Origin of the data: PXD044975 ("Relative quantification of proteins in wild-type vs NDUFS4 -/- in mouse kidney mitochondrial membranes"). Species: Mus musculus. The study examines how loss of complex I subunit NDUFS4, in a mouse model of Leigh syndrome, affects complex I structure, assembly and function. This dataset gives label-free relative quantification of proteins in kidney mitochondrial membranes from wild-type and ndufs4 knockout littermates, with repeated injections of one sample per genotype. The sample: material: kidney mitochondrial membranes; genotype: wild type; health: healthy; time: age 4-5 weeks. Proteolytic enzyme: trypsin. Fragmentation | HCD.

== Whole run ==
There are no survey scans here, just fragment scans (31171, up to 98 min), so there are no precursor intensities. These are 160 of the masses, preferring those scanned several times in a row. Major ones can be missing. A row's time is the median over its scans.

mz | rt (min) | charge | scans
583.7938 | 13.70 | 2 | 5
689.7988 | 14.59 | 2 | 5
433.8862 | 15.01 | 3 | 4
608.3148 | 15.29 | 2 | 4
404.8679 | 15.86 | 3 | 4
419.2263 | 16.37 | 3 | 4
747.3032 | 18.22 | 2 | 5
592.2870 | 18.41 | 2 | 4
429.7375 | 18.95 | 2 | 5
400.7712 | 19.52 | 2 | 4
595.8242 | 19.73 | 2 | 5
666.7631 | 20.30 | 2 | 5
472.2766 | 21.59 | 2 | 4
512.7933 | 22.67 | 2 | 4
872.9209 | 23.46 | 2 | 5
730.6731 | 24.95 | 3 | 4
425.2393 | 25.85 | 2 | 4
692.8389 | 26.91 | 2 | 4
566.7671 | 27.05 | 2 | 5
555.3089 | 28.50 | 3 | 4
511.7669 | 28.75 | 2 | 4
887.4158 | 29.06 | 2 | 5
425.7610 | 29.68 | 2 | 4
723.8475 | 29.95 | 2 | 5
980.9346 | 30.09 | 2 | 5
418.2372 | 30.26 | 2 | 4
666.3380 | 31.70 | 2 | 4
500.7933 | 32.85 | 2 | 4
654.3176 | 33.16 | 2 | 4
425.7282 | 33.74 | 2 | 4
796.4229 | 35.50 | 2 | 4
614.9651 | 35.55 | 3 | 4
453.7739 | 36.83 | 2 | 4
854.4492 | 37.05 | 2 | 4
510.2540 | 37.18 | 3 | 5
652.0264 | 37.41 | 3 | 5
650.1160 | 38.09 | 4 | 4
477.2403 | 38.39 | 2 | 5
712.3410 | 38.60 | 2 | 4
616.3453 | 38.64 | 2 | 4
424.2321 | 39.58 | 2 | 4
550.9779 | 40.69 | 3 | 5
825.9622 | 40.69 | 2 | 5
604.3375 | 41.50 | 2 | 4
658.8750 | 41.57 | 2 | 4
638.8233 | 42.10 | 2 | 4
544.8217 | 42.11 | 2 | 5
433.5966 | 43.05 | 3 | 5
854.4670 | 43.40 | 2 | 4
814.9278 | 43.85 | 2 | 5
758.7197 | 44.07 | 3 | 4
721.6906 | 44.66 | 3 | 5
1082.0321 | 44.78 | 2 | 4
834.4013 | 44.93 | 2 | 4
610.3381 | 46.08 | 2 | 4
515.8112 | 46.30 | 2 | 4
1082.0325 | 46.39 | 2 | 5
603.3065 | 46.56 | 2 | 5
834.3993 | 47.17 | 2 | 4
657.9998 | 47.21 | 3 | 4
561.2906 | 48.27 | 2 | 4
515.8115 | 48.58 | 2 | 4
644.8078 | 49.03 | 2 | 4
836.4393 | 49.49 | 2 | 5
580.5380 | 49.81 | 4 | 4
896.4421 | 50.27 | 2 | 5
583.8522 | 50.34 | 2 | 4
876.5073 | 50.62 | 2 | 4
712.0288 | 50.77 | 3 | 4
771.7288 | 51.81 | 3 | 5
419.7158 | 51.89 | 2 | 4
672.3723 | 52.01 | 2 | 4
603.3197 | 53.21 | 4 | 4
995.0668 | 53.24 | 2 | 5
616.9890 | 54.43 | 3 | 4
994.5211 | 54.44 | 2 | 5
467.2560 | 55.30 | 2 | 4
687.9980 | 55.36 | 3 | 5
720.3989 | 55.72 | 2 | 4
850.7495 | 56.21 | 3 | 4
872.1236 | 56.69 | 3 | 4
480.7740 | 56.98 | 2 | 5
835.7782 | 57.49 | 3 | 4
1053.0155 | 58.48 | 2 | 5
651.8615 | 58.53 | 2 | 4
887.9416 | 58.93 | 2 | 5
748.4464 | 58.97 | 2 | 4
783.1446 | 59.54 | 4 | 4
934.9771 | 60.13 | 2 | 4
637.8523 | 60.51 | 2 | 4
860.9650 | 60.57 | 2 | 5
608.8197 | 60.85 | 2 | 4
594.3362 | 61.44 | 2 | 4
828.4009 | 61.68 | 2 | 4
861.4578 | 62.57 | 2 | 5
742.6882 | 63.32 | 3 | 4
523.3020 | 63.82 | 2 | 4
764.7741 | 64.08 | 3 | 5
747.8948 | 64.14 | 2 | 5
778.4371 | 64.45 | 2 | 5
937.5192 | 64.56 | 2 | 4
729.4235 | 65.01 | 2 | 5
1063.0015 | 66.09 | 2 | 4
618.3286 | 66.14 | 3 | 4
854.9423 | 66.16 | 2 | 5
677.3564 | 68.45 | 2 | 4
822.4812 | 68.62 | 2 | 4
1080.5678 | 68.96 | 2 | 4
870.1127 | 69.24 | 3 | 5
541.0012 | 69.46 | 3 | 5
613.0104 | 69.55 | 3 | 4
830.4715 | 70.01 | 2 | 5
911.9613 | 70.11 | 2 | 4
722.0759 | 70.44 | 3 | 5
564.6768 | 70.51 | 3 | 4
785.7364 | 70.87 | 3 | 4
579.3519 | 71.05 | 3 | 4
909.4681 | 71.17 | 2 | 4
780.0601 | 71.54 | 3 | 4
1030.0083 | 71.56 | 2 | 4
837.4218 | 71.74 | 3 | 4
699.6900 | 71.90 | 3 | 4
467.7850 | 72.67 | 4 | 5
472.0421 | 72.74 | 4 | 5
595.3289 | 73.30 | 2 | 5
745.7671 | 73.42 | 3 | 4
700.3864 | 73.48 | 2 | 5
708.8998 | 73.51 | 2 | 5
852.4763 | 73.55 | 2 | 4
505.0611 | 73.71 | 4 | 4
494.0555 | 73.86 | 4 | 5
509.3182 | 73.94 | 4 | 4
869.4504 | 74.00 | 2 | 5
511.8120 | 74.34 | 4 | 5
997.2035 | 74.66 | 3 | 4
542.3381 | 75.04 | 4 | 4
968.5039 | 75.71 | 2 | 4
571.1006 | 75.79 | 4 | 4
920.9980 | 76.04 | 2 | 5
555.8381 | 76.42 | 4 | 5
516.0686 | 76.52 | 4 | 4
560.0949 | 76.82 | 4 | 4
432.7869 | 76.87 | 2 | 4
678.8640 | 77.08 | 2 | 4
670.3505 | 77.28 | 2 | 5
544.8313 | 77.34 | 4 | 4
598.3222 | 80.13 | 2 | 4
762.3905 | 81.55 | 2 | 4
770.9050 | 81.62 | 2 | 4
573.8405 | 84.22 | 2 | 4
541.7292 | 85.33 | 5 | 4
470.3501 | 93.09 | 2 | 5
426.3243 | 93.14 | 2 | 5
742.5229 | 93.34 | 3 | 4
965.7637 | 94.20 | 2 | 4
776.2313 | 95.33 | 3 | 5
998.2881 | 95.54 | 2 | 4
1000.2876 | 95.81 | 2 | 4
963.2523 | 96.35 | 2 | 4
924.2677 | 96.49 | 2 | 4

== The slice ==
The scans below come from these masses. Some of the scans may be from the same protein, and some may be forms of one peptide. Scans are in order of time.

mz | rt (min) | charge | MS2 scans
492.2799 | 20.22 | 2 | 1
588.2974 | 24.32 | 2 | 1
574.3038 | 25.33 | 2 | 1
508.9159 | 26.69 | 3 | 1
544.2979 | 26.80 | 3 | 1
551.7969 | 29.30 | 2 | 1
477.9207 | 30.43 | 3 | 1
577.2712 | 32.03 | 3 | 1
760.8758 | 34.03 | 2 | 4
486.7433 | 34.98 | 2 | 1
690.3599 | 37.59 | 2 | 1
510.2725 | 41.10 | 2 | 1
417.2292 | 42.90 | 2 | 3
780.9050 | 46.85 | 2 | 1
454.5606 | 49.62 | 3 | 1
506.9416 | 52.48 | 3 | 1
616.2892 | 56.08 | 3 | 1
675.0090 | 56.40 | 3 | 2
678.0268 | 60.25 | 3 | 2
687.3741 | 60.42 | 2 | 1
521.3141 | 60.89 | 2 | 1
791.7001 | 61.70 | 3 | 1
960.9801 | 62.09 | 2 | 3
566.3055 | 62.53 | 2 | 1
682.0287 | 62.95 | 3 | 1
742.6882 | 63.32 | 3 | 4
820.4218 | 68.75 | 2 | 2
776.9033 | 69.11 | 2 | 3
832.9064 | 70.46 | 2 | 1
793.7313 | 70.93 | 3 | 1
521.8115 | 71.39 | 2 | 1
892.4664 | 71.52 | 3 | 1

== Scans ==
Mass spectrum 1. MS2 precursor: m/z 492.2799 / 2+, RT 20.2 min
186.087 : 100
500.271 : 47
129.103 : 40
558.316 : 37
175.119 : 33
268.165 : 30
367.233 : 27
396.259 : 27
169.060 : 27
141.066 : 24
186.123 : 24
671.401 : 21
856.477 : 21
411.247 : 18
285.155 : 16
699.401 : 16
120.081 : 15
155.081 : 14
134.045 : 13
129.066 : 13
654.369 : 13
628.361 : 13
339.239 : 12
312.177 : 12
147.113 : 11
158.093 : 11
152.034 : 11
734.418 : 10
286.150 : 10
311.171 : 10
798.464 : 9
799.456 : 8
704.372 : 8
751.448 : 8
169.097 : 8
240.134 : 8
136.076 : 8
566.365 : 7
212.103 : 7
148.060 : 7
Assignments: 134.045 (y1), 158.093 (a2), 169.060 (b2-NH3), 186.087 (b2), 268.165 (int. PGL), 285.155 (b3), 311.171 (b7-NH3(2+)), 367.233 (int. PGLV), 396.259 (int. VAKP), 500.271 (y5), 628.361 (y6), 699.401 (y7), 734.418 (b8-NH3), 751.448 (b8), 798.464 (y8)
Sequence: ANVAKPGLVD [confident, 99%]

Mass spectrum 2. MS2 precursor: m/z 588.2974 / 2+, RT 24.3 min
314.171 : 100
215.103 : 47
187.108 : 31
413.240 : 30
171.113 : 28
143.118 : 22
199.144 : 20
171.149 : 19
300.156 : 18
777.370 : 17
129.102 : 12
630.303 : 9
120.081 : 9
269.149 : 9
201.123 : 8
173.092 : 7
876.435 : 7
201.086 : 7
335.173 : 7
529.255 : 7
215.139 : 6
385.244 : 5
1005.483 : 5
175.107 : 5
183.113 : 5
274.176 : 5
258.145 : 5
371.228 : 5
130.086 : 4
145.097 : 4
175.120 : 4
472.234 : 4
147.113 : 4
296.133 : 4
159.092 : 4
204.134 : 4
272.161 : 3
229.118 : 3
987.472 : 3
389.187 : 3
Assignments: 120.081 (F immonium), 129.102 (y1-H2O), 130.086 (y1-NH3), 143.118 (a2), 147.113 (y1), 171.113 (b2), 187.108 (y2-NH3), 204.134 (y2), 272.161 (a3), 296.133 (int. TGH), 300.156 (b3), 335.173 (y3), 389.187 (y7(2+)), 472.234 (y4), 529.255 (y5), 630.303 (y6), 777.370 (y7), 876.435 (y8), 987.472 (y9-H2O), 1005.483 (y9)
Sequence: VAEVFTGHMGK [confident, 99%]

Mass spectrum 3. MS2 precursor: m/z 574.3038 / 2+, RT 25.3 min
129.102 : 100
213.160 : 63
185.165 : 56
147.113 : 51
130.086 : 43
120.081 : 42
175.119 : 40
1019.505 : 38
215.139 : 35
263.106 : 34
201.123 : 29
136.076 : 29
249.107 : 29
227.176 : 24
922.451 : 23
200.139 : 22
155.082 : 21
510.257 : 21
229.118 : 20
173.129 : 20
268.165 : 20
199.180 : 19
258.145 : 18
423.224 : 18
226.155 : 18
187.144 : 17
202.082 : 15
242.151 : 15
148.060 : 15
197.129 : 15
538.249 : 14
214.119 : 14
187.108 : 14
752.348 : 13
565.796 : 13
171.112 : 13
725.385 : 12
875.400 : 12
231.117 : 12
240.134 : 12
Assignments: 120.081 (F immonium), 129.102 (y1-H2O), 130.086 (y1-NH3), 147.113 (y1), 226.155 (b2), 258.145 (y2-H2O), 268.165 (int. PGL), 423.224 (y3), 510.257 (y9(2+)), 538.249 (y4), 565.796 (p-NH3(2+)), 725.385 (b7), 752.348 (y6), 922.451 (y8), 1019.505 (y9)
Sequence: KPGLVDDFEK [confident, 99%]

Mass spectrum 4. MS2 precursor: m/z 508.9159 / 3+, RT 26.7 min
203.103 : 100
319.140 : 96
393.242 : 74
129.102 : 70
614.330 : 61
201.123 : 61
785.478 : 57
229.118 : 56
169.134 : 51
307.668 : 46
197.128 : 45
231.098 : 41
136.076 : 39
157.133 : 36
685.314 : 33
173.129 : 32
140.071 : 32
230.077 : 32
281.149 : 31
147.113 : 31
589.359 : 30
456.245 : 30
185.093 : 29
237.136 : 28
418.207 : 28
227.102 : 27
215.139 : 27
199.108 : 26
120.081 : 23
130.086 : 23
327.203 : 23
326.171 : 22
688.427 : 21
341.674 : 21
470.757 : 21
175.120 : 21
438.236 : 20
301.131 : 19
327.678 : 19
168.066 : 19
Assignments: 136.076 (Y immonium), 230.077 (b3), 301.131 (y2-H2O), 307.668 (y5(2+)), 319.140 (y2), 326.171 (int. EPV), 327.203 (int. PTK), 418.207 (y3), 456.245 (int. PTKE), 614.330 (y5), 685.314 (b7)
Sequence: GGDPTKEPEPVVHY [probable, 90%]

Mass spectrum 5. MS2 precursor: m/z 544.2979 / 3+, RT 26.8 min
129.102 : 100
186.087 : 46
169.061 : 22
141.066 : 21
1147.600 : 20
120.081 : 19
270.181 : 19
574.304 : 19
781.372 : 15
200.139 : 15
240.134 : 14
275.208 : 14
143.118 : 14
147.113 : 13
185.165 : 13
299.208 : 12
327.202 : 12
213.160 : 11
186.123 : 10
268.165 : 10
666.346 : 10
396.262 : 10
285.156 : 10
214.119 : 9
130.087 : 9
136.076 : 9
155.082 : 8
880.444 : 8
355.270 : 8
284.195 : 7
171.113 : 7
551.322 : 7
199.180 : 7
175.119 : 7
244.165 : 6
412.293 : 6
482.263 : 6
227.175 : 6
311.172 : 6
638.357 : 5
Against scan 1, this peptide measures about 647.33 Da heavier. Recurring here: scan 1's b2 and b3. Moved by the same mass: scan 1's y1 to 781.372 (y6 here), y5 to 1147.600 (y10 here).
Assignments: 120.081 (F immonium), 129.102 (y1-H2O), 130.087 (y1-NH3), 147.113 (y1), 169.061 (b2-NH3), 186.087 (b2), 268.165 (int. PGL), 270.181 (int. GLV), 275.208 (y2), 285.156 (b3), 299.208 (int. VAK), 311.172 (b7-NH3(2+)), 396.262 (int. VAKP), 482.263 (int. PGLVD), 551.322 (y4), 574.304 (y10(2+)), 638.357 (b7), 666.346 (y5), 781.372 (y6), 880.444 (y7), 1147.600 (y10)
Sequence: ANVAKPGLVDDFEKK [confident, 99%]

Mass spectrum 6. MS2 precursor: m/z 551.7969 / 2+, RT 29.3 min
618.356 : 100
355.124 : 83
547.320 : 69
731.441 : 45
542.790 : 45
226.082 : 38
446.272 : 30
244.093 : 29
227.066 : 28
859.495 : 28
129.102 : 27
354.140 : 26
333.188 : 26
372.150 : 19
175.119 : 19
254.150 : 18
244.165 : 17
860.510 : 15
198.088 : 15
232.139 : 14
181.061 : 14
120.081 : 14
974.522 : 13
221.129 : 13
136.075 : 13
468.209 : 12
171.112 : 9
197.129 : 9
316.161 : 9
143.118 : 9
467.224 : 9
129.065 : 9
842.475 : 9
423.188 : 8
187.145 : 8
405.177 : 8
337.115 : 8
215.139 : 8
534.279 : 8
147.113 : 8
Assignments: 175.119 (y1), 187.145 (int. TL-CO), 197.129 (int. TL-H2O), 215.139 (int. TL), 226.082 (b2-H2O), 227.066 (b2-NH3), 232.139 (y2), 244.093 (b2), 316.161 (y3-NH3), 333.188 (y3), 354.140 (b3-H2O), 355.124 (b3-NH3), 372.150 (b3), 446.272 (y4), 467.224 (b4-H2O), 468.209 (b4-NH3), 542.790 (p-H2O(2+)), 547.320 (y5), 618.356 (y6), 731.441 (y7), 842.475 (y8-NH3), 859.495 (y8), 974.522 (y9)
Sequence: QDQLATLTGR [confident, 99%]

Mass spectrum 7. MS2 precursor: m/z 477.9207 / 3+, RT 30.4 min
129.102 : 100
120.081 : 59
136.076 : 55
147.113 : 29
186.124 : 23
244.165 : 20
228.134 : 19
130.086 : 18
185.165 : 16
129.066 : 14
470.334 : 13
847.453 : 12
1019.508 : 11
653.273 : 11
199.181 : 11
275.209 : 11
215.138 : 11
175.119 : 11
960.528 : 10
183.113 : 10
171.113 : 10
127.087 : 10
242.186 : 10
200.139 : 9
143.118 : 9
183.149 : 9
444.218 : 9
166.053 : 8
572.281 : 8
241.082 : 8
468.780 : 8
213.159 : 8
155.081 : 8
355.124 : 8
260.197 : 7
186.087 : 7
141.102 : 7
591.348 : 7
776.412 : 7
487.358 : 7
Assignments: 120.081 (F immonium), 129.102 (y1-H2O), 130.086 (y1-NH3), 147.113 (y1), 186.124 (a2), 653.273 (y5), 1019.508 (y9)
Sequence: NVAKPGLVDDFEK [likely, 75%]

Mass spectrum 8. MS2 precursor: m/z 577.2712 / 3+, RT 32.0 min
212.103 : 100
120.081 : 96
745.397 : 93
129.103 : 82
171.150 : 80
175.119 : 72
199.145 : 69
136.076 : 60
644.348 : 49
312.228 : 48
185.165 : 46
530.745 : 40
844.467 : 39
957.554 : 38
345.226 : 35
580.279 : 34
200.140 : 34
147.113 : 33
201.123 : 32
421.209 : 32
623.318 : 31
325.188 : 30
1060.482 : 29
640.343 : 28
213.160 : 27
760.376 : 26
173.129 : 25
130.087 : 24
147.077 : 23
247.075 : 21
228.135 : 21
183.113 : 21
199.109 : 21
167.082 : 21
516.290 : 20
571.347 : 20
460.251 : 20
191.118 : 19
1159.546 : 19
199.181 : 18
Assignments: 136.076 (Y immonium), 175.119 (y1), 247.075 (b2), 325.188 (int. PNI), 345.226 (y3), 460.251 (y4), 530.745 (y9(2+)), 580.279 (y10(2+)), 623.318 (y5), 760.376 (y6), 1060.482 (y9), 1159.546 (y10)
Sequence: MDPNIVGNEHYDVAR [confident, 99%]

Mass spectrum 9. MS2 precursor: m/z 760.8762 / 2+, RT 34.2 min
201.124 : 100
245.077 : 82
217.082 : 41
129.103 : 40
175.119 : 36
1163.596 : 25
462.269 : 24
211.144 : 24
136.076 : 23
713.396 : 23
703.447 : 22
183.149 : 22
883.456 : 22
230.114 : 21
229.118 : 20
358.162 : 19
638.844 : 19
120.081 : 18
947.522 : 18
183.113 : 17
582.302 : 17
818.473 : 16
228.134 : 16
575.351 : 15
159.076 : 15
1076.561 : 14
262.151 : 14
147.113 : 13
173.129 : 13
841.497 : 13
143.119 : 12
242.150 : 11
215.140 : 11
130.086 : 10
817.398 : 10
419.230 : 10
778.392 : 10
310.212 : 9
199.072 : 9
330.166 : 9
Assignments: 173.129 (int. LS-CO), 175.119 (y1), 183.113 (int. LS-H2O), 201.124 (int. LS), 215.140 (int. LT), 217.082 (a2), 245.077 (b2), 262.151 (y2), 330.166 (a3), 358.162 (b3), 462.269 (y4), 575.351 (y5), 582.302 (y10(2+)), 638.844 (y11(2+)), 703.447 (y6), 818.473 (y7), 947.522 (y8), 1076.561 (y9), 1163.596 (y10)
Sequence: DELSEEDKLTVSR [confident, 99%]

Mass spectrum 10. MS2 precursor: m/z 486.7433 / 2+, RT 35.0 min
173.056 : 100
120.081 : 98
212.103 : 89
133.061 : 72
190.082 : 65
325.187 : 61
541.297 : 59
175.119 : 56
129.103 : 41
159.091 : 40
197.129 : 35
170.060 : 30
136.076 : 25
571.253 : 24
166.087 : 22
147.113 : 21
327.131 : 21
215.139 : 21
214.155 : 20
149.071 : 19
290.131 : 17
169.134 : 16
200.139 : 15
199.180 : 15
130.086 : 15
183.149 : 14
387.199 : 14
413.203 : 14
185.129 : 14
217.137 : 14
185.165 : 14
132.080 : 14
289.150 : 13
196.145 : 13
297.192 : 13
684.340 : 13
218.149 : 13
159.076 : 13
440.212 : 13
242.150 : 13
Assignments: 133.061 (y1), 173.056 (y2-NH3), 190.082 (y2), 217.137 (a2), 289.150 (y3), 325.187 (int. PNI), 327.131 (int. DPN), 440.212 (int. DPNI), 571.253 (b5), 684.340 (b6)
Sequence: IMDPNIVGN [confident, 98%]

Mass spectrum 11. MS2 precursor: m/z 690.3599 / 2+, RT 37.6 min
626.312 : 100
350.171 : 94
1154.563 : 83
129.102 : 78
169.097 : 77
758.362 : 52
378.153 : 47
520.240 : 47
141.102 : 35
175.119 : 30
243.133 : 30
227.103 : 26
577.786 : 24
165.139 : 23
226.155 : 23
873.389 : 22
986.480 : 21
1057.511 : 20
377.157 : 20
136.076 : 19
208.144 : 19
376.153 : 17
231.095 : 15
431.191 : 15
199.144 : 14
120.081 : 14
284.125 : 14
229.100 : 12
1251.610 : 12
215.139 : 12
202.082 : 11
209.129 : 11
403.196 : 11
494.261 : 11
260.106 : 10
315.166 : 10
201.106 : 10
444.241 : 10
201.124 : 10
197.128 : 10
Assignments: 136.076 (Y immonium), 175.119 (y1), 208.144 (b2-H2O), 209.129 (b2-NH3), 226.155 (b2), 494.261 (int. PPAID), 577.786 (y9(2+)), 626.312 (y10(2+)), 758.362 (y5), 873.389 (y6), 986.480 (y7), 1057.511 (y8), 1154.563 (y9), 1251.610 (y10)
Sequence: KPPAIDWAYYR [confident, 99%]

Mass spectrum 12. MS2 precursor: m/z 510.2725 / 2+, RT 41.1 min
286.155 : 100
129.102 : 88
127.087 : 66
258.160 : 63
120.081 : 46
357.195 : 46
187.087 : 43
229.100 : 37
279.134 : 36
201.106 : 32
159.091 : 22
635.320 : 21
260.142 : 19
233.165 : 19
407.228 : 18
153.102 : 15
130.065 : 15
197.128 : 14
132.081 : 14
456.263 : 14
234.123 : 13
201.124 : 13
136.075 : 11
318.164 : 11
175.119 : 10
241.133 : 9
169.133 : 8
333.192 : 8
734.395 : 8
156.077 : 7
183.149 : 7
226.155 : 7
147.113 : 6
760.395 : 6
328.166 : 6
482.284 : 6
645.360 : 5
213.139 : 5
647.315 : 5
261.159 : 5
Assignments: 136.075 (Y immonium), 159.091 (W immonium), 258.160 (a2), 279.134 (y2), 286.155 (b2), 318.164 (y5(2+)), 328.166 (int. VPM), 357.195 (int. PMK), 407.228 (y3), 456.263 (int. VPMK), 635.320 (y5), 734.395 (y6)
Sequence: VWVPMKPY [confident, 98%]

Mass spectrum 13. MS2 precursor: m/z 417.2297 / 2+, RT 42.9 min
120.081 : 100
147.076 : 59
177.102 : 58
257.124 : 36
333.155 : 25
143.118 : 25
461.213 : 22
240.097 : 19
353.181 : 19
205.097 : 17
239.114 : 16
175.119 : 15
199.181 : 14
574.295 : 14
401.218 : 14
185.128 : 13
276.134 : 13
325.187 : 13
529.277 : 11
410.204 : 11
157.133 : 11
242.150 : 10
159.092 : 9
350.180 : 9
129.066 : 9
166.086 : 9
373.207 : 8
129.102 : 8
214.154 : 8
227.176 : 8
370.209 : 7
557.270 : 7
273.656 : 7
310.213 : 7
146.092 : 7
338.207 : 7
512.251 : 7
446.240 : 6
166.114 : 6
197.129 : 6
Assignments: 120.081 (F immonium), 129.066 (y2-H2O), 147.076 (y2), 157.133 (int. LA-CO), 177.102 (a2), 185.128 (int. LA), 199.181 (int. IL-CO), 205.097 (b2), 227.176 (int. IL), 242.150 (y3-H2O), 257.124 (int. QQ), 276.134 (int. FQ), 333.155 (b3), 370.209 (int. QQI), 461.213 (b4), 557.270 (b5-NH3), 574.295 (b5)
Sequence: GFQQILAG [probable, 95%]

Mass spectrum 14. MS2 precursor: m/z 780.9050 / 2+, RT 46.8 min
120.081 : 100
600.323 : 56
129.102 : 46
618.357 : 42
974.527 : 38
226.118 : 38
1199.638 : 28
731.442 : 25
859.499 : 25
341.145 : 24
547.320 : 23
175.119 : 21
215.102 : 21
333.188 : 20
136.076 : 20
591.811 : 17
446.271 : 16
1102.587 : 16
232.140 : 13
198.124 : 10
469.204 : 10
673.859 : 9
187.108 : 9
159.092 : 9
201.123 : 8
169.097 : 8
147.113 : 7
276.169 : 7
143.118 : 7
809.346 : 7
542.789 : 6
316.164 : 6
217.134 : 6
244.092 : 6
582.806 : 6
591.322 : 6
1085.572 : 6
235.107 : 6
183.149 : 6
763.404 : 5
Against scan 6, this peptide measures about 458.22 Da heavier. Recurring here: scan 6's y2, y3, y4, y5, y6, y7, y8 and y9.
Assignments: 120.081 (F immonium), 175.119 (y1), 187.108 (a2), 198.124 (int. PQ-CO), 215.102 (b2), 226.118 (int. PQ), 232.140 (y2), 244.092 (int. QD), 316.164 (y3-NH3), 333.188 (y3), 341.145 (int. PQD), 446.271 (y4), 469.204 (int. PQDQ), 542.789 (y10-H2O(2+)), 547.320 (y5), 591.322 (y11-H2O(2+)), 591.811 (y11-NH3(2+)), 600.323 (y11(2+)), 618.357 (y6), 673.859 (y12(2+)), 731.442 (y7), 859.499 (y8), 974.527 (y9), 1102.587 (y10), 1199.638 (y11)
Sequence: VDFPQDQLATLTGR [confident, 99%]

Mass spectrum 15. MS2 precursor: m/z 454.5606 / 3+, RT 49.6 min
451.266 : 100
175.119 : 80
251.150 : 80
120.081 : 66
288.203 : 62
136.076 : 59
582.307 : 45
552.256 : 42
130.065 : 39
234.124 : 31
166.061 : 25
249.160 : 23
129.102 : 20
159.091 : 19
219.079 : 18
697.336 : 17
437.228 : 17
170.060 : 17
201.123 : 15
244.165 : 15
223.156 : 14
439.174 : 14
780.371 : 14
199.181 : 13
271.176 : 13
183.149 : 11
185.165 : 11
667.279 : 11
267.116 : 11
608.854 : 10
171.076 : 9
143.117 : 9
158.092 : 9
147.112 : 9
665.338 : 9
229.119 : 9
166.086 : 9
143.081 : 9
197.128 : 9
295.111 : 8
Assignments: 136.076 (Y immonium), 158.092 (y1-NH3), 159.091 (W immonium), 175.119 (y1), 201.123 (int. DL-CO), 223.156 (a2), 229.119 (int. DL), 251.150 (b2), 267.116 (int. MY-CO), 271.176 (y2-NH3), 288.203 (y2), 295.111 (int. MY), 437.228 (b3), 439.174 (int. HWD), 451.266 (y3), 552.256 (b4), 582.307 (y4), 665.338 (b5), 697.336 (y5), 780.371 (b6)
Sequence: IHWDLDMYIR [confident, 99%]

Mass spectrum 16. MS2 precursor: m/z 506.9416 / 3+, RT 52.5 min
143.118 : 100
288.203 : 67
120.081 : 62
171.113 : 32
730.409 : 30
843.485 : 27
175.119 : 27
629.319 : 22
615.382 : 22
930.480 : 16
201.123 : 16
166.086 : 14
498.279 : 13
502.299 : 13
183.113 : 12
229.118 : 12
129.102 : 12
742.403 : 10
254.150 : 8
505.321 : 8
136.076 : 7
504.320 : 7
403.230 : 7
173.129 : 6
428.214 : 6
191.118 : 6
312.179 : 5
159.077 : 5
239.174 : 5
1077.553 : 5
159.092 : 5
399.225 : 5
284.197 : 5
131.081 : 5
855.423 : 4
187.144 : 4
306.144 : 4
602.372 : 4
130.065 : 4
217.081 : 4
Assignments: 120.081 (F immonium), 131.081 (int. SA-CO), 143.118 (a2), 159.077 (int. SA), 171.113 (b2), 173.129 (int. IS-CO), 175.119 (y1), 183.113 (int. IS-H2O), 201.123 (int. IS), 284.197 (b3), 306.144 (int. SAF), 312.179 (y2), 498.279 (y4), 629.319 (y5), 742.403 (y6), 930.480 (y8), 1077.553 (y9)
Sequence: GIISAFSTIMSVHR [confident, 99%]

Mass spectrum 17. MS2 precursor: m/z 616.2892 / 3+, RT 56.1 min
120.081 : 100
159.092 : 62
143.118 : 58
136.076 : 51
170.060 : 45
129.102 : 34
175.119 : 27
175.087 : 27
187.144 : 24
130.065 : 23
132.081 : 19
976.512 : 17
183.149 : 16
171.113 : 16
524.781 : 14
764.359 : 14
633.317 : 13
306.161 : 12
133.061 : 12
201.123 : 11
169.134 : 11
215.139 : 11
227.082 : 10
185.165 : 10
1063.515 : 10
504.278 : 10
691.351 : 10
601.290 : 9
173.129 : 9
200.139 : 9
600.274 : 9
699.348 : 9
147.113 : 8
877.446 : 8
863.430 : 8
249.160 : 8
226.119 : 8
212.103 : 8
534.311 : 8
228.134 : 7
Assignments: 136.076 (Y immonium), 159.092 (W immonium), 175.119 (y1), 877.446 (y7-CH4SO), 1063.515 (y8-CH4SO)
Sequence: WGEPIHWDLDM[+15.9949]YIR [possible, 40%]

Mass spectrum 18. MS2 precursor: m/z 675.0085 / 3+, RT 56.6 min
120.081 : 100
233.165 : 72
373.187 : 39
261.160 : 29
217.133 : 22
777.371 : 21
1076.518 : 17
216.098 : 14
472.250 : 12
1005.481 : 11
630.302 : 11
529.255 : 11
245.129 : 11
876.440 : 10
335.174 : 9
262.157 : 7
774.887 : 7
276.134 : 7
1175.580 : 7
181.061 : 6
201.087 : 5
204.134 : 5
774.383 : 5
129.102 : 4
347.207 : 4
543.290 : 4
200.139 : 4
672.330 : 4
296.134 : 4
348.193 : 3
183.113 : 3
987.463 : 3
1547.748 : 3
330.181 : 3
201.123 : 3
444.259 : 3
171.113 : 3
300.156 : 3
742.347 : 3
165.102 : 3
Against scan 2, this peptide measures about 847.42 Da heavier. The peaks in common include scan 2's y2, y3, y5, y6, y7, y8 and y9.
Assignments: 120.081 (F immonium), 129.102 (y1-H2O), 171.113 (int. VA), 183.113 (int. LS-H2O), 201.087 (int. AE), 201.123 (int. LS), 204.134 (y2), 216.098 (int. SQ), 217.133 (int. PF-CO), 233.165 (a2), 245.129 (int. PF), 261.160 (b2), 276.134 (int. FQ), 296.134 (int. TGH), 300.156 (int. VAE), 330.181 (b3-H2O), 335.174 (y3), 348.193 (b3), 373.187 (int. QPF), 529.255 (y5), 543.290 (int. PFQVA), 630.302 (y6), 672.330 (int. PFQVAE), 774.383 (y14(2+)), 774.887 (y14(2+) M+1), 777.371 (y7), 876.440 (y8), 987.463 (y9-H2O), 1005.481 (y9), 1076.518 (y10), 1175.580 (y11)
Sequence: FLSQPFQVAEVFTGHMGK [confident, 99%]

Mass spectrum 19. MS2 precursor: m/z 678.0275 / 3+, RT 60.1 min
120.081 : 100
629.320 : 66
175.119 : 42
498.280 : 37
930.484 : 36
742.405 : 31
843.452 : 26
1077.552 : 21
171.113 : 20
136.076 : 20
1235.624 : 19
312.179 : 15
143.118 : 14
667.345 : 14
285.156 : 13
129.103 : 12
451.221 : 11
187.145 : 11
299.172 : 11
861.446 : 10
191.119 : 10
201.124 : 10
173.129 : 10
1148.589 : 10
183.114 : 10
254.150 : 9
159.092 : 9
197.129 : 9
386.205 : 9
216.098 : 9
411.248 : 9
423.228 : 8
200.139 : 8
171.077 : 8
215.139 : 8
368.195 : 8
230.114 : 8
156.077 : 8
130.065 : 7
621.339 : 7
Against scan 16, this peptide measures about 513.26 Da heavier. Shared peaks include that scan's y1, y2, y4, y5, y6, y8 and y9.
Assignments: 120.081 (F immonium), 143.118 (a2), 171.113 (b2), 173.129 (int. IS-CO), 175.119 (y1), 183.114 (int. IS-H2O), 187.145 (int. TI-CO), 197.129 (int. TI-H2O), 201.124 (int. IS), 215.139 (int. TI), 216.098 (int. NT), 230.114 (int. TQ), 285.156 (b3), 299.172 (int. QGI), 312.179 (y2), 368.195 (b4-H2O), 386.205 (b4), 411.248 (y3), 498.280 (y4), 629.320 (y5), 667.345 (b7-NH3), 742.405 (y6), 843.452 (y7), 930.484 (y8), 1077.552 (y9), 1148.589 (y10), 1235.624 (y11)
Sequence: LGNTQGIISAFSTIMSVHR [confident, 99%]

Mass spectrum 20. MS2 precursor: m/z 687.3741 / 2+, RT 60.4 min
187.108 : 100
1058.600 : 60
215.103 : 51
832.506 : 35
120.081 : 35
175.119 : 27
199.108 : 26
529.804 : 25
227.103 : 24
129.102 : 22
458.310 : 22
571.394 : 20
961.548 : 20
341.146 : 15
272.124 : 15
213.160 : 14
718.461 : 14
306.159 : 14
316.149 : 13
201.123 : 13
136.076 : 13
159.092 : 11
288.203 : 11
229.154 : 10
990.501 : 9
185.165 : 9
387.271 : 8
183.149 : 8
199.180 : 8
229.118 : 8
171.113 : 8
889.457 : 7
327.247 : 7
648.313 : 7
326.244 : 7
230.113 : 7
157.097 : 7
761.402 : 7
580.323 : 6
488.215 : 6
Assignments: 120.081 (F immonium), 171.113 (int. AV), 175.119 (y1), 185.165 (int. VL-CO), 187.108 (a2), 199.108 (int. TP), 201.123 (int. VT), 213.160 (int. VL), 215.103 (b2), 227.103 (int. PE), 288.203 (y2), 316.149 (b3), 341.146 (int. PEN), 387.271 (y3), 458.310 (y4), 488.215 (int. PENF), 529.804 (y9(2+)), 571.394 (y5), 580.323 (y10(2+)), 718.461 (y6), 832.506 (y7), 961.548 (y8), 1058.600 (y9)
Sequence: DVTPENFLAVLR [confident, 99%]

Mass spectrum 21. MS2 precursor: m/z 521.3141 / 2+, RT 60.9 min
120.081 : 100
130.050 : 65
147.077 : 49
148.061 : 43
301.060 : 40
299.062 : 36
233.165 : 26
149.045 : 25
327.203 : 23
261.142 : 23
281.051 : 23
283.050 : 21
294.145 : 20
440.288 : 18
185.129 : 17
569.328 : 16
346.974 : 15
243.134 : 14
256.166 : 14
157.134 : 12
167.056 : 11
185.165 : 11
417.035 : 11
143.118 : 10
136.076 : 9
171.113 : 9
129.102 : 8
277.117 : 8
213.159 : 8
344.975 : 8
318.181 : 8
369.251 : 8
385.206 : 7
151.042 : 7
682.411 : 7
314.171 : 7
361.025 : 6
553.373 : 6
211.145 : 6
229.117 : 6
Assignments: 130.050 (y1-H2O), 148.061 (y1), 157.134 (a2), 185.129 (b2), 243.134 (y2-H2O), 256.166 (int. AIA), 261.142 (y2), 314.171 (int. ALE), 327.203 (int. AIAA), 369.251 (b4), 385.206 (int. AALE), 440.288 (b5), 553.373 (b6), 682.411 (b7)
Sequence: IAIAALEVLE [confident, 98%]

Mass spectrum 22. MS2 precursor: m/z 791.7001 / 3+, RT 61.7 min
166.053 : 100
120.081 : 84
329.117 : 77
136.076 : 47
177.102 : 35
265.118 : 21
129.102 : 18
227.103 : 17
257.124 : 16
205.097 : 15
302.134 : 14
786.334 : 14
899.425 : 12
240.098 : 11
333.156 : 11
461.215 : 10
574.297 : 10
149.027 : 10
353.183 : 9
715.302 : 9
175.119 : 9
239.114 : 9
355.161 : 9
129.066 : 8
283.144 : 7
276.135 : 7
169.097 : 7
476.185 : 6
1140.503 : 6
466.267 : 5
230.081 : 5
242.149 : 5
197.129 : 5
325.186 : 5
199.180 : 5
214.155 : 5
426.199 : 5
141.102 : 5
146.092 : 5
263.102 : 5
Against scan 13, the neutral mass is about 1539.63 Da heavier. The peaks in common include scan 13's b2, b3, b4 and b5.
Assignments: 120.081 (F immonium), 129.066 (int. AG), 136.076 (Y immonium), 166.053 (y1), 177.102 (a2), 205.097 (b2), 214.155 (int. QI-CO), 227.103 (int. PE), 242.149 (int. QI), 257.124 (int. QQ), 265.118 (y2-CH4SO), 276.135 (int. FQ), 329.117 (y2), 333.156 (b3), 355.161 (int. PEQ), 426.199 (int. PEQA), 461.215 (b4), 476.185 (y3), 574.297 (b5), 715.302 (y11(2+))
Sequence: GFQQILAGEYDHLPEQAFYM[+15.9949] [probable, 90%]

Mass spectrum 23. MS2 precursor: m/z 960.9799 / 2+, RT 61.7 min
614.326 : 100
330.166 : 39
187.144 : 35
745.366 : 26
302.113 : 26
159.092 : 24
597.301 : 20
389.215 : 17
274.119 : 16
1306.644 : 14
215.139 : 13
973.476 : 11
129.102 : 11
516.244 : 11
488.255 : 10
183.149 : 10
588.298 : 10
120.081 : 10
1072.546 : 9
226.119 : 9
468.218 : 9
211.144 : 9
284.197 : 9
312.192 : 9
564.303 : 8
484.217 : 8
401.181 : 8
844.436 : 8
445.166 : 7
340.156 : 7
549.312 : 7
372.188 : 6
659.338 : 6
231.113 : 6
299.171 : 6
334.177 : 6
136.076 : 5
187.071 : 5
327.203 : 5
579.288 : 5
Assignments: 120.081 (F immonium), 129.102 (y1-H2O), 159.092 (W immonium), 187.144 (a2), 215.139 (b2), 226.119 (int. PQ), 274.119 (int. DW-CO), 302.113 (int. DW), 330.166 (b3), 334.177 (int. VSF), 372.188 (y3-NH3), 389.215 (y3), 401.181 (int. DWV), 468.218 (int. PQNQ), 516.244 (b4), 597.301 (b5-H2O), 614.326 (y5), 745.366 (y6), 844.436 (y7), 973.476 (y8), 1072.546 (y9), 1306.644 (y11)
Sequence: TIDWVSFVEVMPQNQK [confident, 99%]

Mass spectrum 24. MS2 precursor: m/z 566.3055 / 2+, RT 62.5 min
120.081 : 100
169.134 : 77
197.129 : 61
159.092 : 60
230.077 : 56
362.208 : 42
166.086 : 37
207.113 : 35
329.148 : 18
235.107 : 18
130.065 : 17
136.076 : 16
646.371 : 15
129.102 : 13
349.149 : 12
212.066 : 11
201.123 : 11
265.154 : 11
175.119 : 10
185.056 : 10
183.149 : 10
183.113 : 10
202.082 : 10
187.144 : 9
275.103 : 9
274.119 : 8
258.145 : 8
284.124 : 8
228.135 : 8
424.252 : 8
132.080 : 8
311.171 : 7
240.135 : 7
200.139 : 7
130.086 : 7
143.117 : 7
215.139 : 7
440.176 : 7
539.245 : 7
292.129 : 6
Assignments: 120.081 (F immonium), 166.086 (y1), 202.082 (a2), 212.066 (b2-H2O), 228.135 (int. VAG), 230.077 (b2), 240.135 (int. GVT-H2O), 258.145 (int. GVT), 265.154 (y2), 329.148 (b3), 362.208 (y3), 440.176 (b5-NH3), 539.245 (b6-NH3)
Sequence: DNVAGVTLPVF [confident, 99%]

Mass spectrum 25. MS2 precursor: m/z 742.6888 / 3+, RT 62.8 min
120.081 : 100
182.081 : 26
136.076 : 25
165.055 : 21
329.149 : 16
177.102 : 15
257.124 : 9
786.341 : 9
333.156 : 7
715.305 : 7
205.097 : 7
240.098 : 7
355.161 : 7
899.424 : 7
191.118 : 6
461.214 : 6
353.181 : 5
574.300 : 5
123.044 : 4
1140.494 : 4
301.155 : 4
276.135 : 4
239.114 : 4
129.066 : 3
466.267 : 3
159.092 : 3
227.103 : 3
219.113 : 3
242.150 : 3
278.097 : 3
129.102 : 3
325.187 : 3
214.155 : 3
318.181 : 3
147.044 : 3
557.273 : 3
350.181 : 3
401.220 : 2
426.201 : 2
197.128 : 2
Compared with scan 13, this peptide measures about 1392.60 Da heavier. The peaks in common include scan 13's b2, b3, b4 and b5.
Assignments: 120.081 (F immonium), 129.066 (int. AG), 136.076 (Y immonium), 177.102 (a2), 182.081 (y1), 191.118 (int. AF-CO), 205.097 (b2), 214.155 (int. QI-CO), 219.113 (int. AF), 227.103 (int. PE), 242.150 (int. QI), 257.124 (int. QQ), 276.135 (int. FQ), 329.149 (y2), 333.156 (b3), 355.161 (int. PEQ), 426.201 (int. PEQA), 461.214 (b4), 557.273 (b5-NH3), 574.300 (b5)
Sequence: GFQQILAGEYDHLPEQAFY [probable, 90%]

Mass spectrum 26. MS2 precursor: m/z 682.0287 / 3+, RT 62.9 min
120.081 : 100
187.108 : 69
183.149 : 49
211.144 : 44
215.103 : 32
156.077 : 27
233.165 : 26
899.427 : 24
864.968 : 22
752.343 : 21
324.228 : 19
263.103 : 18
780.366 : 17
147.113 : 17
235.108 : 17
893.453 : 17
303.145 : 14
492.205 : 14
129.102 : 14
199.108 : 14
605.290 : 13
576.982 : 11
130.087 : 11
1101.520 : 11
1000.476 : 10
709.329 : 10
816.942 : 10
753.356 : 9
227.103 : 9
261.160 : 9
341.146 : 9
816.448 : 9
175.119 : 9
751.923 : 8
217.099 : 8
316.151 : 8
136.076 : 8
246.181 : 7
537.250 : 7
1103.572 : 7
Relative to scan 20, the neutral mass is about 670.33 Da heavier. Shared peaks include scan 20's b2 and b3. Shifted by that mass, divided by the ion's charge: scan 20's y9(2+) to 864.968 (y16(2+) here).
Assignments: 120.081 (F immonium), 129.102 (y1-H2O), 130.087 (y1-NH3), 147.113 (y1), 187.108 (a2), 199.108 (int. TP), 215.103 (b2), 227.103 (int. PE), 233.165 (int. FL-CO), 246.181 (y2), 261.160 (int. FL), 316.151 (b3), 341.146 (int. PEN), 576.982 (y16(3+)), 751.923 (y14(2+)), 816.448 (y15(2+)), 864.968 (y16(2+))
Sequence: DVTPENFLAVLRGDAEAVK [probable, 90%]

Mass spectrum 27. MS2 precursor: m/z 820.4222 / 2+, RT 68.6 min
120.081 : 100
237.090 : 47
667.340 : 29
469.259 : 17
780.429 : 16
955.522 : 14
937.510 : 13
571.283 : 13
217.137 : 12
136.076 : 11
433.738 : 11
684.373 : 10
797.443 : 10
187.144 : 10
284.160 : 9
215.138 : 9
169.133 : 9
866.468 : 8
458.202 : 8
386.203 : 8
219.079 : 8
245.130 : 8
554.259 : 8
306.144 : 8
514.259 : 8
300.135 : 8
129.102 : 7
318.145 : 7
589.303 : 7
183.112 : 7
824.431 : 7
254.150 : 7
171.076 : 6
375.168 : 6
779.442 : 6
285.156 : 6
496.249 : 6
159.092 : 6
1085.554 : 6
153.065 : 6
Relative to scan 19, this peptide measures about 392.23 Da lighter. The peaks in common include scan 19's b3 and b4. Moved by the same mass: scan 19's y5 to 237.090 (y2 here).
Assignments: 120.081 (F immonium), 187.144 (int. TI-CO), 215.138 (int. TI), 217.137 (int. IM-CO), 219.079 (y2-H2O), 237.090 (y2), 245.130 (int. IM), 285.156 (b3), 306.144 (int. SAF), 386.203 (b4), 496.249 (b5-H2O), 514.259 (b5), 554.259 (b6-NH3), 571.283 (b6), 667.340 (b7-NH3), 684.373 (b7), 779.442 (b8-H2O), 780.429 (b8-NH3), 797.443 (b8), 866.468 (b9-H2O), 937.510 (b10-H2O), 955.522 (b10), 1085.554 (b11-NH3)
Sequence: LGNTQGIISAFSTIMS [confident, 99%]

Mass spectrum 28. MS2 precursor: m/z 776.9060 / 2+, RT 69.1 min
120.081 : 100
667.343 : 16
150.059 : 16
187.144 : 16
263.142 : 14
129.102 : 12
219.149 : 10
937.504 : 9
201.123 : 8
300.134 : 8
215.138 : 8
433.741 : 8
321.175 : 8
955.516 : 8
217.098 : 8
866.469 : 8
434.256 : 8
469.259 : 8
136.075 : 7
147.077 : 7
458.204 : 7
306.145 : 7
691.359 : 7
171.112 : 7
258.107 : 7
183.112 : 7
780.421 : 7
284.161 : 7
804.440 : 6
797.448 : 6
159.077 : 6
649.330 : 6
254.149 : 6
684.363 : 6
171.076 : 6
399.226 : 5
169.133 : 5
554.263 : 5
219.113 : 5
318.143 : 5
Relative to scan 27, the neutral mass is about 87.03 Da lighter. The peaks in common include that scan's b7, b8 and b10. Moved by the same mass: scan 27's y2 to 150.059 (y1 here).
Assignments: 120.081 (F immonium), 150.059 (y1), 159.077 (int. SA), 171.112 (b2), 183.112 (int. IS-H2O), 187.144 (int. TI-CO), 201.123 (int. IS), 215.138 (int. TI), 219.113 (int. AF), 263.142 (y2), 306.145 (int. SAF), 667.343 (b7-NH3), 684.363 (b7), 780.421 (b8-NH3), 797.448 (b8), 866.469 (b9-H2O), 937.504 (b10-H2O), 955.516 (b10)
Sequence: LGNTQGIISAFSTIM [probable, 90%]

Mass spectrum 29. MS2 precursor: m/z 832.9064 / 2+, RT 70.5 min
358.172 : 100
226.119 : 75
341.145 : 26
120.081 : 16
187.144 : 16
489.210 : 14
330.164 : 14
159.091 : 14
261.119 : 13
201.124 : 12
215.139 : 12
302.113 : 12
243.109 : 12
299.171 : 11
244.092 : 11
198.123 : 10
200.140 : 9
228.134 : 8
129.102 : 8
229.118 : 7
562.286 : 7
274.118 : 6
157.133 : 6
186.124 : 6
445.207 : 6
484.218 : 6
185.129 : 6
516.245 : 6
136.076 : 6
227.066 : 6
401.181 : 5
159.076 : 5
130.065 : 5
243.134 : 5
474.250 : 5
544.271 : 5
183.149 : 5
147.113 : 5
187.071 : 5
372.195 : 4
Against scan 23, this peptide measures about 256.15 Da lighter. Shared peaks include that scan's b2, b3 and b4. Shifted by that mass: scan 23's y5 to 358.172 (y3 here), y6 to 489.210 (y4 here).
Assignments: 120.081 (F immonium), 159.091 (W immonium), 187.144 (a2), 198.123 (int. PQ-CO), 201.124 (int. ID-CO), 215.139 (b2), 226.119 (int. PQ), 229.118 (int. ID), 243.109 (y2-H2O), 244.092 (y2-NH3), 261.119 (y2), 274.118 (int. DW-CO), 302.113 (int. DW), 330.164 (b3), 341.145 (y3-NH3), 358.172 (y3), 401.181 (int. DWV), 489.210 (y4), 516.245 (b4)
Sequence: TIDWVSFVEVMPQN [probable, 85%]

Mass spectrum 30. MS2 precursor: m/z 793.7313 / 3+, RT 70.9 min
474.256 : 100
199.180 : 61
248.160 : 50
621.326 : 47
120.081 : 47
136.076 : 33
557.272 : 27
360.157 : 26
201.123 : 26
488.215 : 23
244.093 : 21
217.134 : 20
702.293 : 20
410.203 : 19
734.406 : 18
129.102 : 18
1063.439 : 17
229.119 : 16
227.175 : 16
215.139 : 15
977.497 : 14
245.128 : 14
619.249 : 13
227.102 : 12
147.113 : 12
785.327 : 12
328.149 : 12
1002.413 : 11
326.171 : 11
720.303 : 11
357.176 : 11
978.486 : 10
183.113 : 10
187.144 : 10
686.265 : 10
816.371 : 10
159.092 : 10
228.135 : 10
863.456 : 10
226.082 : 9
Assignments: 120.081 (F immonium), 129.102 (y1-H2O), 147.113 (y1), 187.144 (int. TI-CO), 199.180 (a2), 215.139 (int. TI), 217.134 (int. PF-CO), 227.102 (int. PE), 227.175 (b2), 228.135 (int. LN), 229.119 (y4-NH3(2+)), 244.093 (int. DQ), 245.128 (int. PF), 248.160 (y2), 328.149 (int. PET), 357.176 (int. LNE), 360.157 (int. PFD), 474.256 (y4), 488.215 (int. PFDQ), 621.326 (y5), 720.303 (int. PFDQMT), 734.406 (y6), 863.456 (y7), 977.497 (y8)
Sequence: IIPFDQMTIDDLNEIFPETK [probable, 90%]

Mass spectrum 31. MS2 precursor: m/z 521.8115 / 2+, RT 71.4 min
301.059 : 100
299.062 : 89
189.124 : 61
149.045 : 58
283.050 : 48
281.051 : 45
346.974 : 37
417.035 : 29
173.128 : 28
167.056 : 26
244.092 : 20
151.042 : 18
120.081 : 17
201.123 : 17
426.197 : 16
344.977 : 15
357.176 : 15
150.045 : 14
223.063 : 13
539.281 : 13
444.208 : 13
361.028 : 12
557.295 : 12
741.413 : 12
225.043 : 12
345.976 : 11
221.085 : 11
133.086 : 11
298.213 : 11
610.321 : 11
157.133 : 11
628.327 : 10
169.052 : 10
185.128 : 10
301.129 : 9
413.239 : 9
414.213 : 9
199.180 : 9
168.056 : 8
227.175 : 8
Assignments: 173.128 (a2), 189.124 (y2), 201.123 (b2), 426.197 (b4-H2O), 444.208 (b4), 539.281 (b5-H2O), 557.295 (b5), 741.413 (b7)
Sequence: SLQDIIAILG [confident, 98%]

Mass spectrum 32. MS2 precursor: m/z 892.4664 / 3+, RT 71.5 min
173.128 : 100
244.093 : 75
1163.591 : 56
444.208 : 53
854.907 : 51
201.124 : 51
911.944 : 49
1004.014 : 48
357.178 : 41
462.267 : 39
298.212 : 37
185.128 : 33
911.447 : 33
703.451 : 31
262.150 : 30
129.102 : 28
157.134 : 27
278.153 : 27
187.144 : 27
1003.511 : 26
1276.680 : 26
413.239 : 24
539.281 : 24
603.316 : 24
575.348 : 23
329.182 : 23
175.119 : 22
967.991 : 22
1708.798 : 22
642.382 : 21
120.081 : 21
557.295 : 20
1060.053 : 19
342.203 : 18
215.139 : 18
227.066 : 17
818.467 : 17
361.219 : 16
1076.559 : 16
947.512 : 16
Relative to scan 9, the neutral mass is about 1154.64 Da heavier. The peaks in common include that scan's y2, y4, y5, y6, y7, y8, y9 and y10.
Assignments: 157.134 (int. IA-CO), 173.128 (a2), 175.119 (y1), 185.128 (int. IA), 187.144 (int. LT-CO), 201.124 (b2), 215.139 (int. LT), 244.093 (int. QD), 262.150 (y2), 298.212 (int. IIA), 329.182 (b3), 342.203 (int. DII), 357.178 (int. LQD), 361.219 (y3), 413.239 (int. DIIA), 444.208 (b4), 462.267 (y4), 539.281 (b5-H2O), 557.295 (b5), 575.348 (y5), 703.451 (y6), 818.467 (y7), 854.907 (y15(2+)), 911.447 (y16(2+)), 911.944 (y16(2+) M+1), 947.512 (y8), 967.991 (y17(2+)), 1003.511 (y18(2+)), 1004.014 (y18(2+) M+1), 1060.053 (y19(2+)), 1076.559 (y9), 1163.591 (y10), 1276.680 (y11), 1708.798 (y15)
Sequence: SLQDIIAILGMDELSEEDKLTVSR [confident, 99%]

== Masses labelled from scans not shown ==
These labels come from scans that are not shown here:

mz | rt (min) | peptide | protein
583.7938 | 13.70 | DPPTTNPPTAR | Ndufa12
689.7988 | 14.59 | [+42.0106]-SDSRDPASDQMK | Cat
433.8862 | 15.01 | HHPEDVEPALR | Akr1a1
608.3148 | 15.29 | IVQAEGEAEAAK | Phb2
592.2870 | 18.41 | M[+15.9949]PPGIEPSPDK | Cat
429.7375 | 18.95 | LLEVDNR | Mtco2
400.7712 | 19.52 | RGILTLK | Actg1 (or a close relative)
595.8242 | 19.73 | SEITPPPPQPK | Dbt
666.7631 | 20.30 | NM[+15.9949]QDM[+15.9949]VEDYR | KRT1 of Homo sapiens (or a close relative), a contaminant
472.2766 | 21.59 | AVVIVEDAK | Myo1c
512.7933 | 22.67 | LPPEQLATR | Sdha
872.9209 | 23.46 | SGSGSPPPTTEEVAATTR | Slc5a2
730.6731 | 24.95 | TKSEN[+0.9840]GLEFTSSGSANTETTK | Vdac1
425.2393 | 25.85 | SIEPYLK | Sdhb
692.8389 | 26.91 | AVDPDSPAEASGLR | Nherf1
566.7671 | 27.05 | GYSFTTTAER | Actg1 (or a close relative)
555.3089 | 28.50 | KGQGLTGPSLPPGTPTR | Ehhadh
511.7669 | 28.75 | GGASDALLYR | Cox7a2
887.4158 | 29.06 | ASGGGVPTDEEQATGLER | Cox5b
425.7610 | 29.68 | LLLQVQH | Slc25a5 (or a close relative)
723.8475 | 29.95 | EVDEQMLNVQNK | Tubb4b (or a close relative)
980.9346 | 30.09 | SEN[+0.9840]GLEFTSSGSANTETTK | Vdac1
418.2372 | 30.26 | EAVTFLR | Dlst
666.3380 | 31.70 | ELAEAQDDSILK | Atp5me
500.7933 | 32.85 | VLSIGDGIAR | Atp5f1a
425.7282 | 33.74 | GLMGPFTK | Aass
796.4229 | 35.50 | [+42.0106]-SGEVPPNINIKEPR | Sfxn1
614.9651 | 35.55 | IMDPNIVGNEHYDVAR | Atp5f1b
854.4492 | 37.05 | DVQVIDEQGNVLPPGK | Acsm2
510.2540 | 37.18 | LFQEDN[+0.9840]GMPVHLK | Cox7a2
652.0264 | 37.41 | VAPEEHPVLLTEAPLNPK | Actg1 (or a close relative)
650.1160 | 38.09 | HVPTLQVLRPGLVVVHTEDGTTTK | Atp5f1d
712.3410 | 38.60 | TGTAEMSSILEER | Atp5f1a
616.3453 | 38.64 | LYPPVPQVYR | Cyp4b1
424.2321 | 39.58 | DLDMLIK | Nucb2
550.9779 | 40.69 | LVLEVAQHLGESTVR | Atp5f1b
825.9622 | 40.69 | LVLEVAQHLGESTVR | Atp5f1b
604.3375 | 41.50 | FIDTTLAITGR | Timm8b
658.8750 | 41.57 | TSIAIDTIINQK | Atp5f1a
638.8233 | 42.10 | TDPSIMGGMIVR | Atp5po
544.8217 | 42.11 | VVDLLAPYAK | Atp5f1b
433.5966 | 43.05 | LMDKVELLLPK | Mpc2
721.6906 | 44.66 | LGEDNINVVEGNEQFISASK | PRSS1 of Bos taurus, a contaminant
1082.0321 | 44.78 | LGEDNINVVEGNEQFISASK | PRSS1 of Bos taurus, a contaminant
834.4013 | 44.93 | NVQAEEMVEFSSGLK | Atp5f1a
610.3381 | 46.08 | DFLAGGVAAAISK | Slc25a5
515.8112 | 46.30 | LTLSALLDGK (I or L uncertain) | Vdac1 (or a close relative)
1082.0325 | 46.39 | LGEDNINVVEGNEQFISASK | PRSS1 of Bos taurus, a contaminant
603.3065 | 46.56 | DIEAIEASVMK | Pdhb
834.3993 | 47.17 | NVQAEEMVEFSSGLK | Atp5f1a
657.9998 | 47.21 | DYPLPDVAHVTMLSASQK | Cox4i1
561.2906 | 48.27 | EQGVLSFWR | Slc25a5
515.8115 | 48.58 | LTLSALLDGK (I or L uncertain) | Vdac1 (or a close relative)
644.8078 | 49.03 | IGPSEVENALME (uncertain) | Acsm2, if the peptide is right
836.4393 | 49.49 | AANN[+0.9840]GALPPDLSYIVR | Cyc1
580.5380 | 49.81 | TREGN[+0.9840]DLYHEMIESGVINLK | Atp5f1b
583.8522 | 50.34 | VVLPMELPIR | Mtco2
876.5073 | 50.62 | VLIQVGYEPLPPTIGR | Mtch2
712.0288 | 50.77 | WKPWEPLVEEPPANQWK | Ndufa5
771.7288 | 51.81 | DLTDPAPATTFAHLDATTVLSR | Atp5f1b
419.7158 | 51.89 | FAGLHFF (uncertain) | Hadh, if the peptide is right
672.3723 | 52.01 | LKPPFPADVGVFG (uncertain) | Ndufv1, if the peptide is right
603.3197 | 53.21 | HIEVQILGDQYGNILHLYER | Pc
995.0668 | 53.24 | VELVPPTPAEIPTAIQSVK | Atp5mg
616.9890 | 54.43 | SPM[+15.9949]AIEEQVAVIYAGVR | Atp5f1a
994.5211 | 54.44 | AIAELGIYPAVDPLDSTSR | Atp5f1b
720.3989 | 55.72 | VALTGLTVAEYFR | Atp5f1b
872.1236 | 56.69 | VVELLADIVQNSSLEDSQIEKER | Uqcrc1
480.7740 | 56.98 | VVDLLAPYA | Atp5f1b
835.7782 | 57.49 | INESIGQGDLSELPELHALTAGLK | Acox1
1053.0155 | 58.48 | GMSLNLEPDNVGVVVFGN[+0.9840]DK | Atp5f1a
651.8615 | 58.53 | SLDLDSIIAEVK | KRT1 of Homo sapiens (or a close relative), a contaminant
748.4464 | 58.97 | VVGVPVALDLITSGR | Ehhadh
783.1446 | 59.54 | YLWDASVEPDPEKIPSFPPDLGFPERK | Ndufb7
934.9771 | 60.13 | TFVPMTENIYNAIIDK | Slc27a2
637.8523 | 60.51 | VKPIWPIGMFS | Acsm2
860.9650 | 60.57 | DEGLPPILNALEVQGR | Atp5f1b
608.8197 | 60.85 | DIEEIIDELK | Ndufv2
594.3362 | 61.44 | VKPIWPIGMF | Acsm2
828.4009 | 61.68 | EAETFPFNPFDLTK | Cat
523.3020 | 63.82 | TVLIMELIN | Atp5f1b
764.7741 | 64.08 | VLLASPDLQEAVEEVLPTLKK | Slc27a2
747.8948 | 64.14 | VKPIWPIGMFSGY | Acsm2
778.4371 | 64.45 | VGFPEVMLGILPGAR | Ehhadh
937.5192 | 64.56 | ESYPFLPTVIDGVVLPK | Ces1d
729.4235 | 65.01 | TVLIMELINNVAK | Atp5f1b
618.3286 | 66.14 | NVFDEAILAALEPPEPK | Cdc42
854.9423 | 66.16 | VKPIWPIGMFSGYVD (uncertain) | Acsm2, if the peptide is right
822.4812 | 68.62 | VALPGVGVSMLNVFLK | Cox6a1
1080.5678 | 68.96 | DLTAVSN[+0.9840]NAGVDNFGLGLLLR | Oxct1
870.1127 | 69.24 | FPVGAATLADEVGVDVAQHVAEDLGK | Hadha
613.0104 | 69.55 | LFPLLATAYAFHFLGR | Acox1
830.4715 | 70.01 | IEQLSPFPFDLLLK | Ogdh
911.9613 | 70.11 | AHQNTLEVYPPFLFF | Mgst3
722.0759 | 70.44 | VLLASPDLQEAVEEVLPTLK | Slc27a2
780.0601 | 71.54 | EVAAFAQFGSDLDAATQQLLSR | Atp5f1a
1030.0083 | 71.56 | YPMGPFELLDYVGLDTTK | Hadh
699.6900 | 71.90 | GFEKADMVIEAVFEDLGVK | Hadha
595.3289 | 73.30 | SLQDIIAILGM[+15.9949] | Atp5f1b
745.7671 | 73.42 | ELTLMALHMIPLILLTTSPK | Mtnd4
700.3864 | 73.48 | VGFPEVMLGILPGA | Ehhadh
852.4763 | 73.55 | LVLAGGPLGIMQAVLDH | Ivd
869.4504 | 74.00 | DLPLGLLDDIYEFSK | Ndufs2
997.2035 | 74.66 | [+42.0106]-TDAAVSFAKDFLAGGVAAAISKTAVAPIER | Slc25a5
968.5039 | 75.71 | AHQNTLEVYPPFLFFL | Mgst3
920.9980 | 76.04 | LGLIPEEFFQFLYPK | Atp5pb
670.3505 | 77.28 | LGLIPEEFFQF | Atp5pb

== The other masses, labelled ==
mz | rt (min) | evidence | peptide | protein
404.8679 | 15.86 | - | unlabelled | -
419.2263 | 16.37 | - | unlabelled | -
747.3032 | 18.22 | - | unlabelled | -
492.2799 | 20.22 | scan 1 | ANVAKPGLVD | Atp5pd
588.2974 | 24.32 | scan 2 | VAEVFTGHMGK | Atp5f1b
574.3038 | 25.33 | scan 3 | KPGLVDDFEK | Atp5pd
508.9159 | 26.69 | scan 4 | GGDPTKEPEPVVHY | Ndufb8
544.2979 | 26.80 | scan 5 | ANVAKPGLVDDFEKK | Atp5pd
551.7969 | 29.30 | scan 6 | QDQLATLTGR | Mdh2
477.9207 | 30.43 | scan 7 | NVAKPGLVDDFEK (uncertain) | Atp5pd, if the peptide is right
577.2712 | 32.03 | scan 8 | MDPNIVGNEHYDVAR | Atp5f1b
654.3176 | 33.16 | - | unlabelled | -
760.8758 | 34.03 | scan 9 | DELSEEDKLTVSR | Atp5f1b
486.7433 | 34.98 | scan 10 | IMDPNIVGN | Atp5f1b
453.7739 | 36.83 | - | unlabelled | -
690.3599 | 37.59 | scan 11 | KPPAIDWAYYR | Atp5pd
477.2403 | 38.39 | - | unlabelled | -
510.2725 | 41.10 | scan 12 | VWVPMKPY | Atp5mj
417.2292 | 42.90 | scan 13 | GFQQILAG | Atp5f1b
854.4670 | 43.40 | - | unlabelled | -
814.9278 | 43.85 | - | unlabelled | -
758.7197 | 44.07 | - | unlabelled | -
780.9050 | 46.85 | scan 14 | VDFPQDQLATLTGR | Mdh2
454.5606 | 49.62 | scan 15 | IHWDLDMYIR | Ndufb8
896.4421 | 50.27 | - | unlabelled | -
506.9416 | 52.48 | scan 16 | GIISAFSTIMSVHR | Atp5po
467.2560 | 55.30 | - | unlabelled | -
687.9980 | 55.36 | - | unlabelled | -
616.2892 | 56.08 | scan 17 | WGEPIHWDLDM[+15.9949]YIR (only a guess) | Ndufb8, if the peptide is right
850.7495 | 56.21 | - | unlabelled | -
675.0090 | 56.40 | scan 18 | FLSQPFQVAEVFTGHMGK | Atp5f1b
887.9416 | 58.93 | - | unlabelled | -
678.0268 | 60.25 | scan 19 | LGNTQGIISAFSTIMSVHR | Atp5po
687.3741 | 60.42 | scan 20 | DVTPENFLAVLR | Lgmn
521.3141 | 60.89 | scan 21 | IAIAALEVLE | Oat
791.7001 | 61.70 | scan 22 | GFQQILAGEYDHLPEQAFYM[+15.9949] | Atp5f1b
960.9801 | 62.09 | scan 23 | TIDWVSFVEVMPQNQK | Atp5pd
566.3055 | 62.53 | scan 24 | DNVAGVTLPVF | Atp6v1d
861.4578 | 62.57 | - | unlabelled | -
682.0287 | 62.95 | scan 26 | DVTPENFLAVLRGDAEAVK | Lgmn
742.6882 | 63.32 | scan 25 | GFQQILAGEYDHLPEQAFY | Atp5f1b
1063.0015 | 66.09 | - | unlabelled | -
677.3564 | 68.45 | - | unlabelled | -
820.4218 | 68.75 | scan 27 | LGNTQGIISAFSTIMS | Atp5po
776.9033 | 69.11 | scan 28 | LGNTQGIISAFSTIM | Atp5po
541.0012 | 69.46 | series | probably a PEG-type polymer or detergent, one of a series 44.026 Da apart in neutral mass | -
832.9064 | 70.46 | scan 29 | TIDWVSFVEVMPQN | Atp5pd
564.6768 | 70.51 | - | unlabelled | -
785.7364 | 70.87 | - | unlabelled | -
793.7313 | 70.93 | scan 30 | IIPFDQMTIDDLNEIFPETK | Atp5pd
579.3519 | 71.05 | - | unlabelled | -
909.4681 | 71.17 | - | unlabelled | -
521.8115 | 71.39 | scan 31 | SLQDIIAILG | Atp5f1b
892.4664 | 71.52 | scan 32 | SLQDIIAILGMDELSEEDKLTVSR | Atp5f1b
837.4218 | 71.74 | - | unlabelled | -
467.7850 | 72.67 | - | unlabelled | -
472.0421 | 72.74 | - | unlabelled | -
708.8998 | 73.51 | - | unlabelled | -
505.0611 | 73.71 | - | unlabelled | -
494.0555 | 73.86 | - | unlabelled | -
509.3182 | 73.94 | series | probably a PEG-type polymer or detergent, one of a series 44.026 Da apart in neutral mass | -
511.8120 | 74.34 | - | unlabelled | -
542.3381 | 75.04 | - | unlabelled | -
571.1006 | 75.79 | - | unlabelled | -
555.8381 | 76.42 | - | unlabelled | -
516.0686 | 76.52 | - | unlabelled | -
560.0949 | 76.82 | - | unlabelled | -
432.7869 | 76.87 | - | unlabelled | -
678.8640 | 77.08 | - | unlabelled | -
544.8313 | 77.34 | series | probably a PEG-type polymer or detergent, one of a series 44.026 Da apart in neutral mass | -
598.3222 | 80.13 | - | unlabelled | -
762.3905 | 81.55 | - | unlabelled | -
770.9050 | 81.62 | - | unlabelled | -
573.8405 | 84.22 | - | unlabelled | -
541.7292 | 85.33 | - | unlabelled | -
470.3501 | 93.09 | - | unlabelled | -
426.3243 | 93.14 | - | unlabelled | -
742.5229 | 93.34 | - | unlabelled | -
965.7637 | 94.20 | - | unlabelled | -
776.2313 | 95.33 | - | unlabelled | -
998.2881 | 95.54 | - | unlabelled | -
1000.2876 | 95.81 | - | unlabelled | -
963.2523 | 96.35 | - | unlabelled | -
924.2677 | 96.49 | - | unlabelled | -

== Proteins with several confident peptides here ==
- Scans 1, 3, 5, 11, 23, 29 and 30: 7 peptides of ATP synthase peripheral stalk subunit d, mitochondrial (Atp5pd, Q9DCX2). These scans cover residues 10-25, 48-73 and 125-144 of its 161 residues. Scan 7 may belong here too.
- Scans 2, 8, 9, 10, 13, 18, 22, 25, 31 and 32: 10 peptides of ATP synthase F(1) complex catalytic subunit beta, mitochondrial (Atp5f1b, P56480). These scans cover residues 407-422, 433-456, 463-480 and 490-509 of its 529 residues.
- Scans 4 and 15: 2 peptides of NADH dehydrogenase [ubiquinone] 1 beta subcomplex subunit 8, mitochondrial (Ndufb8, Q9D6J5). These scans cover residues 105-114 and 171-184 of its 186 residues. Scan 17 may belong here too.
- Scans 6 and 14: 2 peptides of Malate dehydrogenase, mitochondrial (Mdh2, P08249). These scans cover residues 216-229 of its 338 residues.
- Scans 16, 19, 27 and 28: 4 peptides of ATP synthase peripheral stalk subunit OSCP, mitochondrial (Atp5po, Q9DB20). These scans cover residues 118-136 of its 213 residues.
- Scans 20 and 26: 2 peptides of Legumain (Lgmn, O89017). These scans cover residues 109-127 of its 435 residues.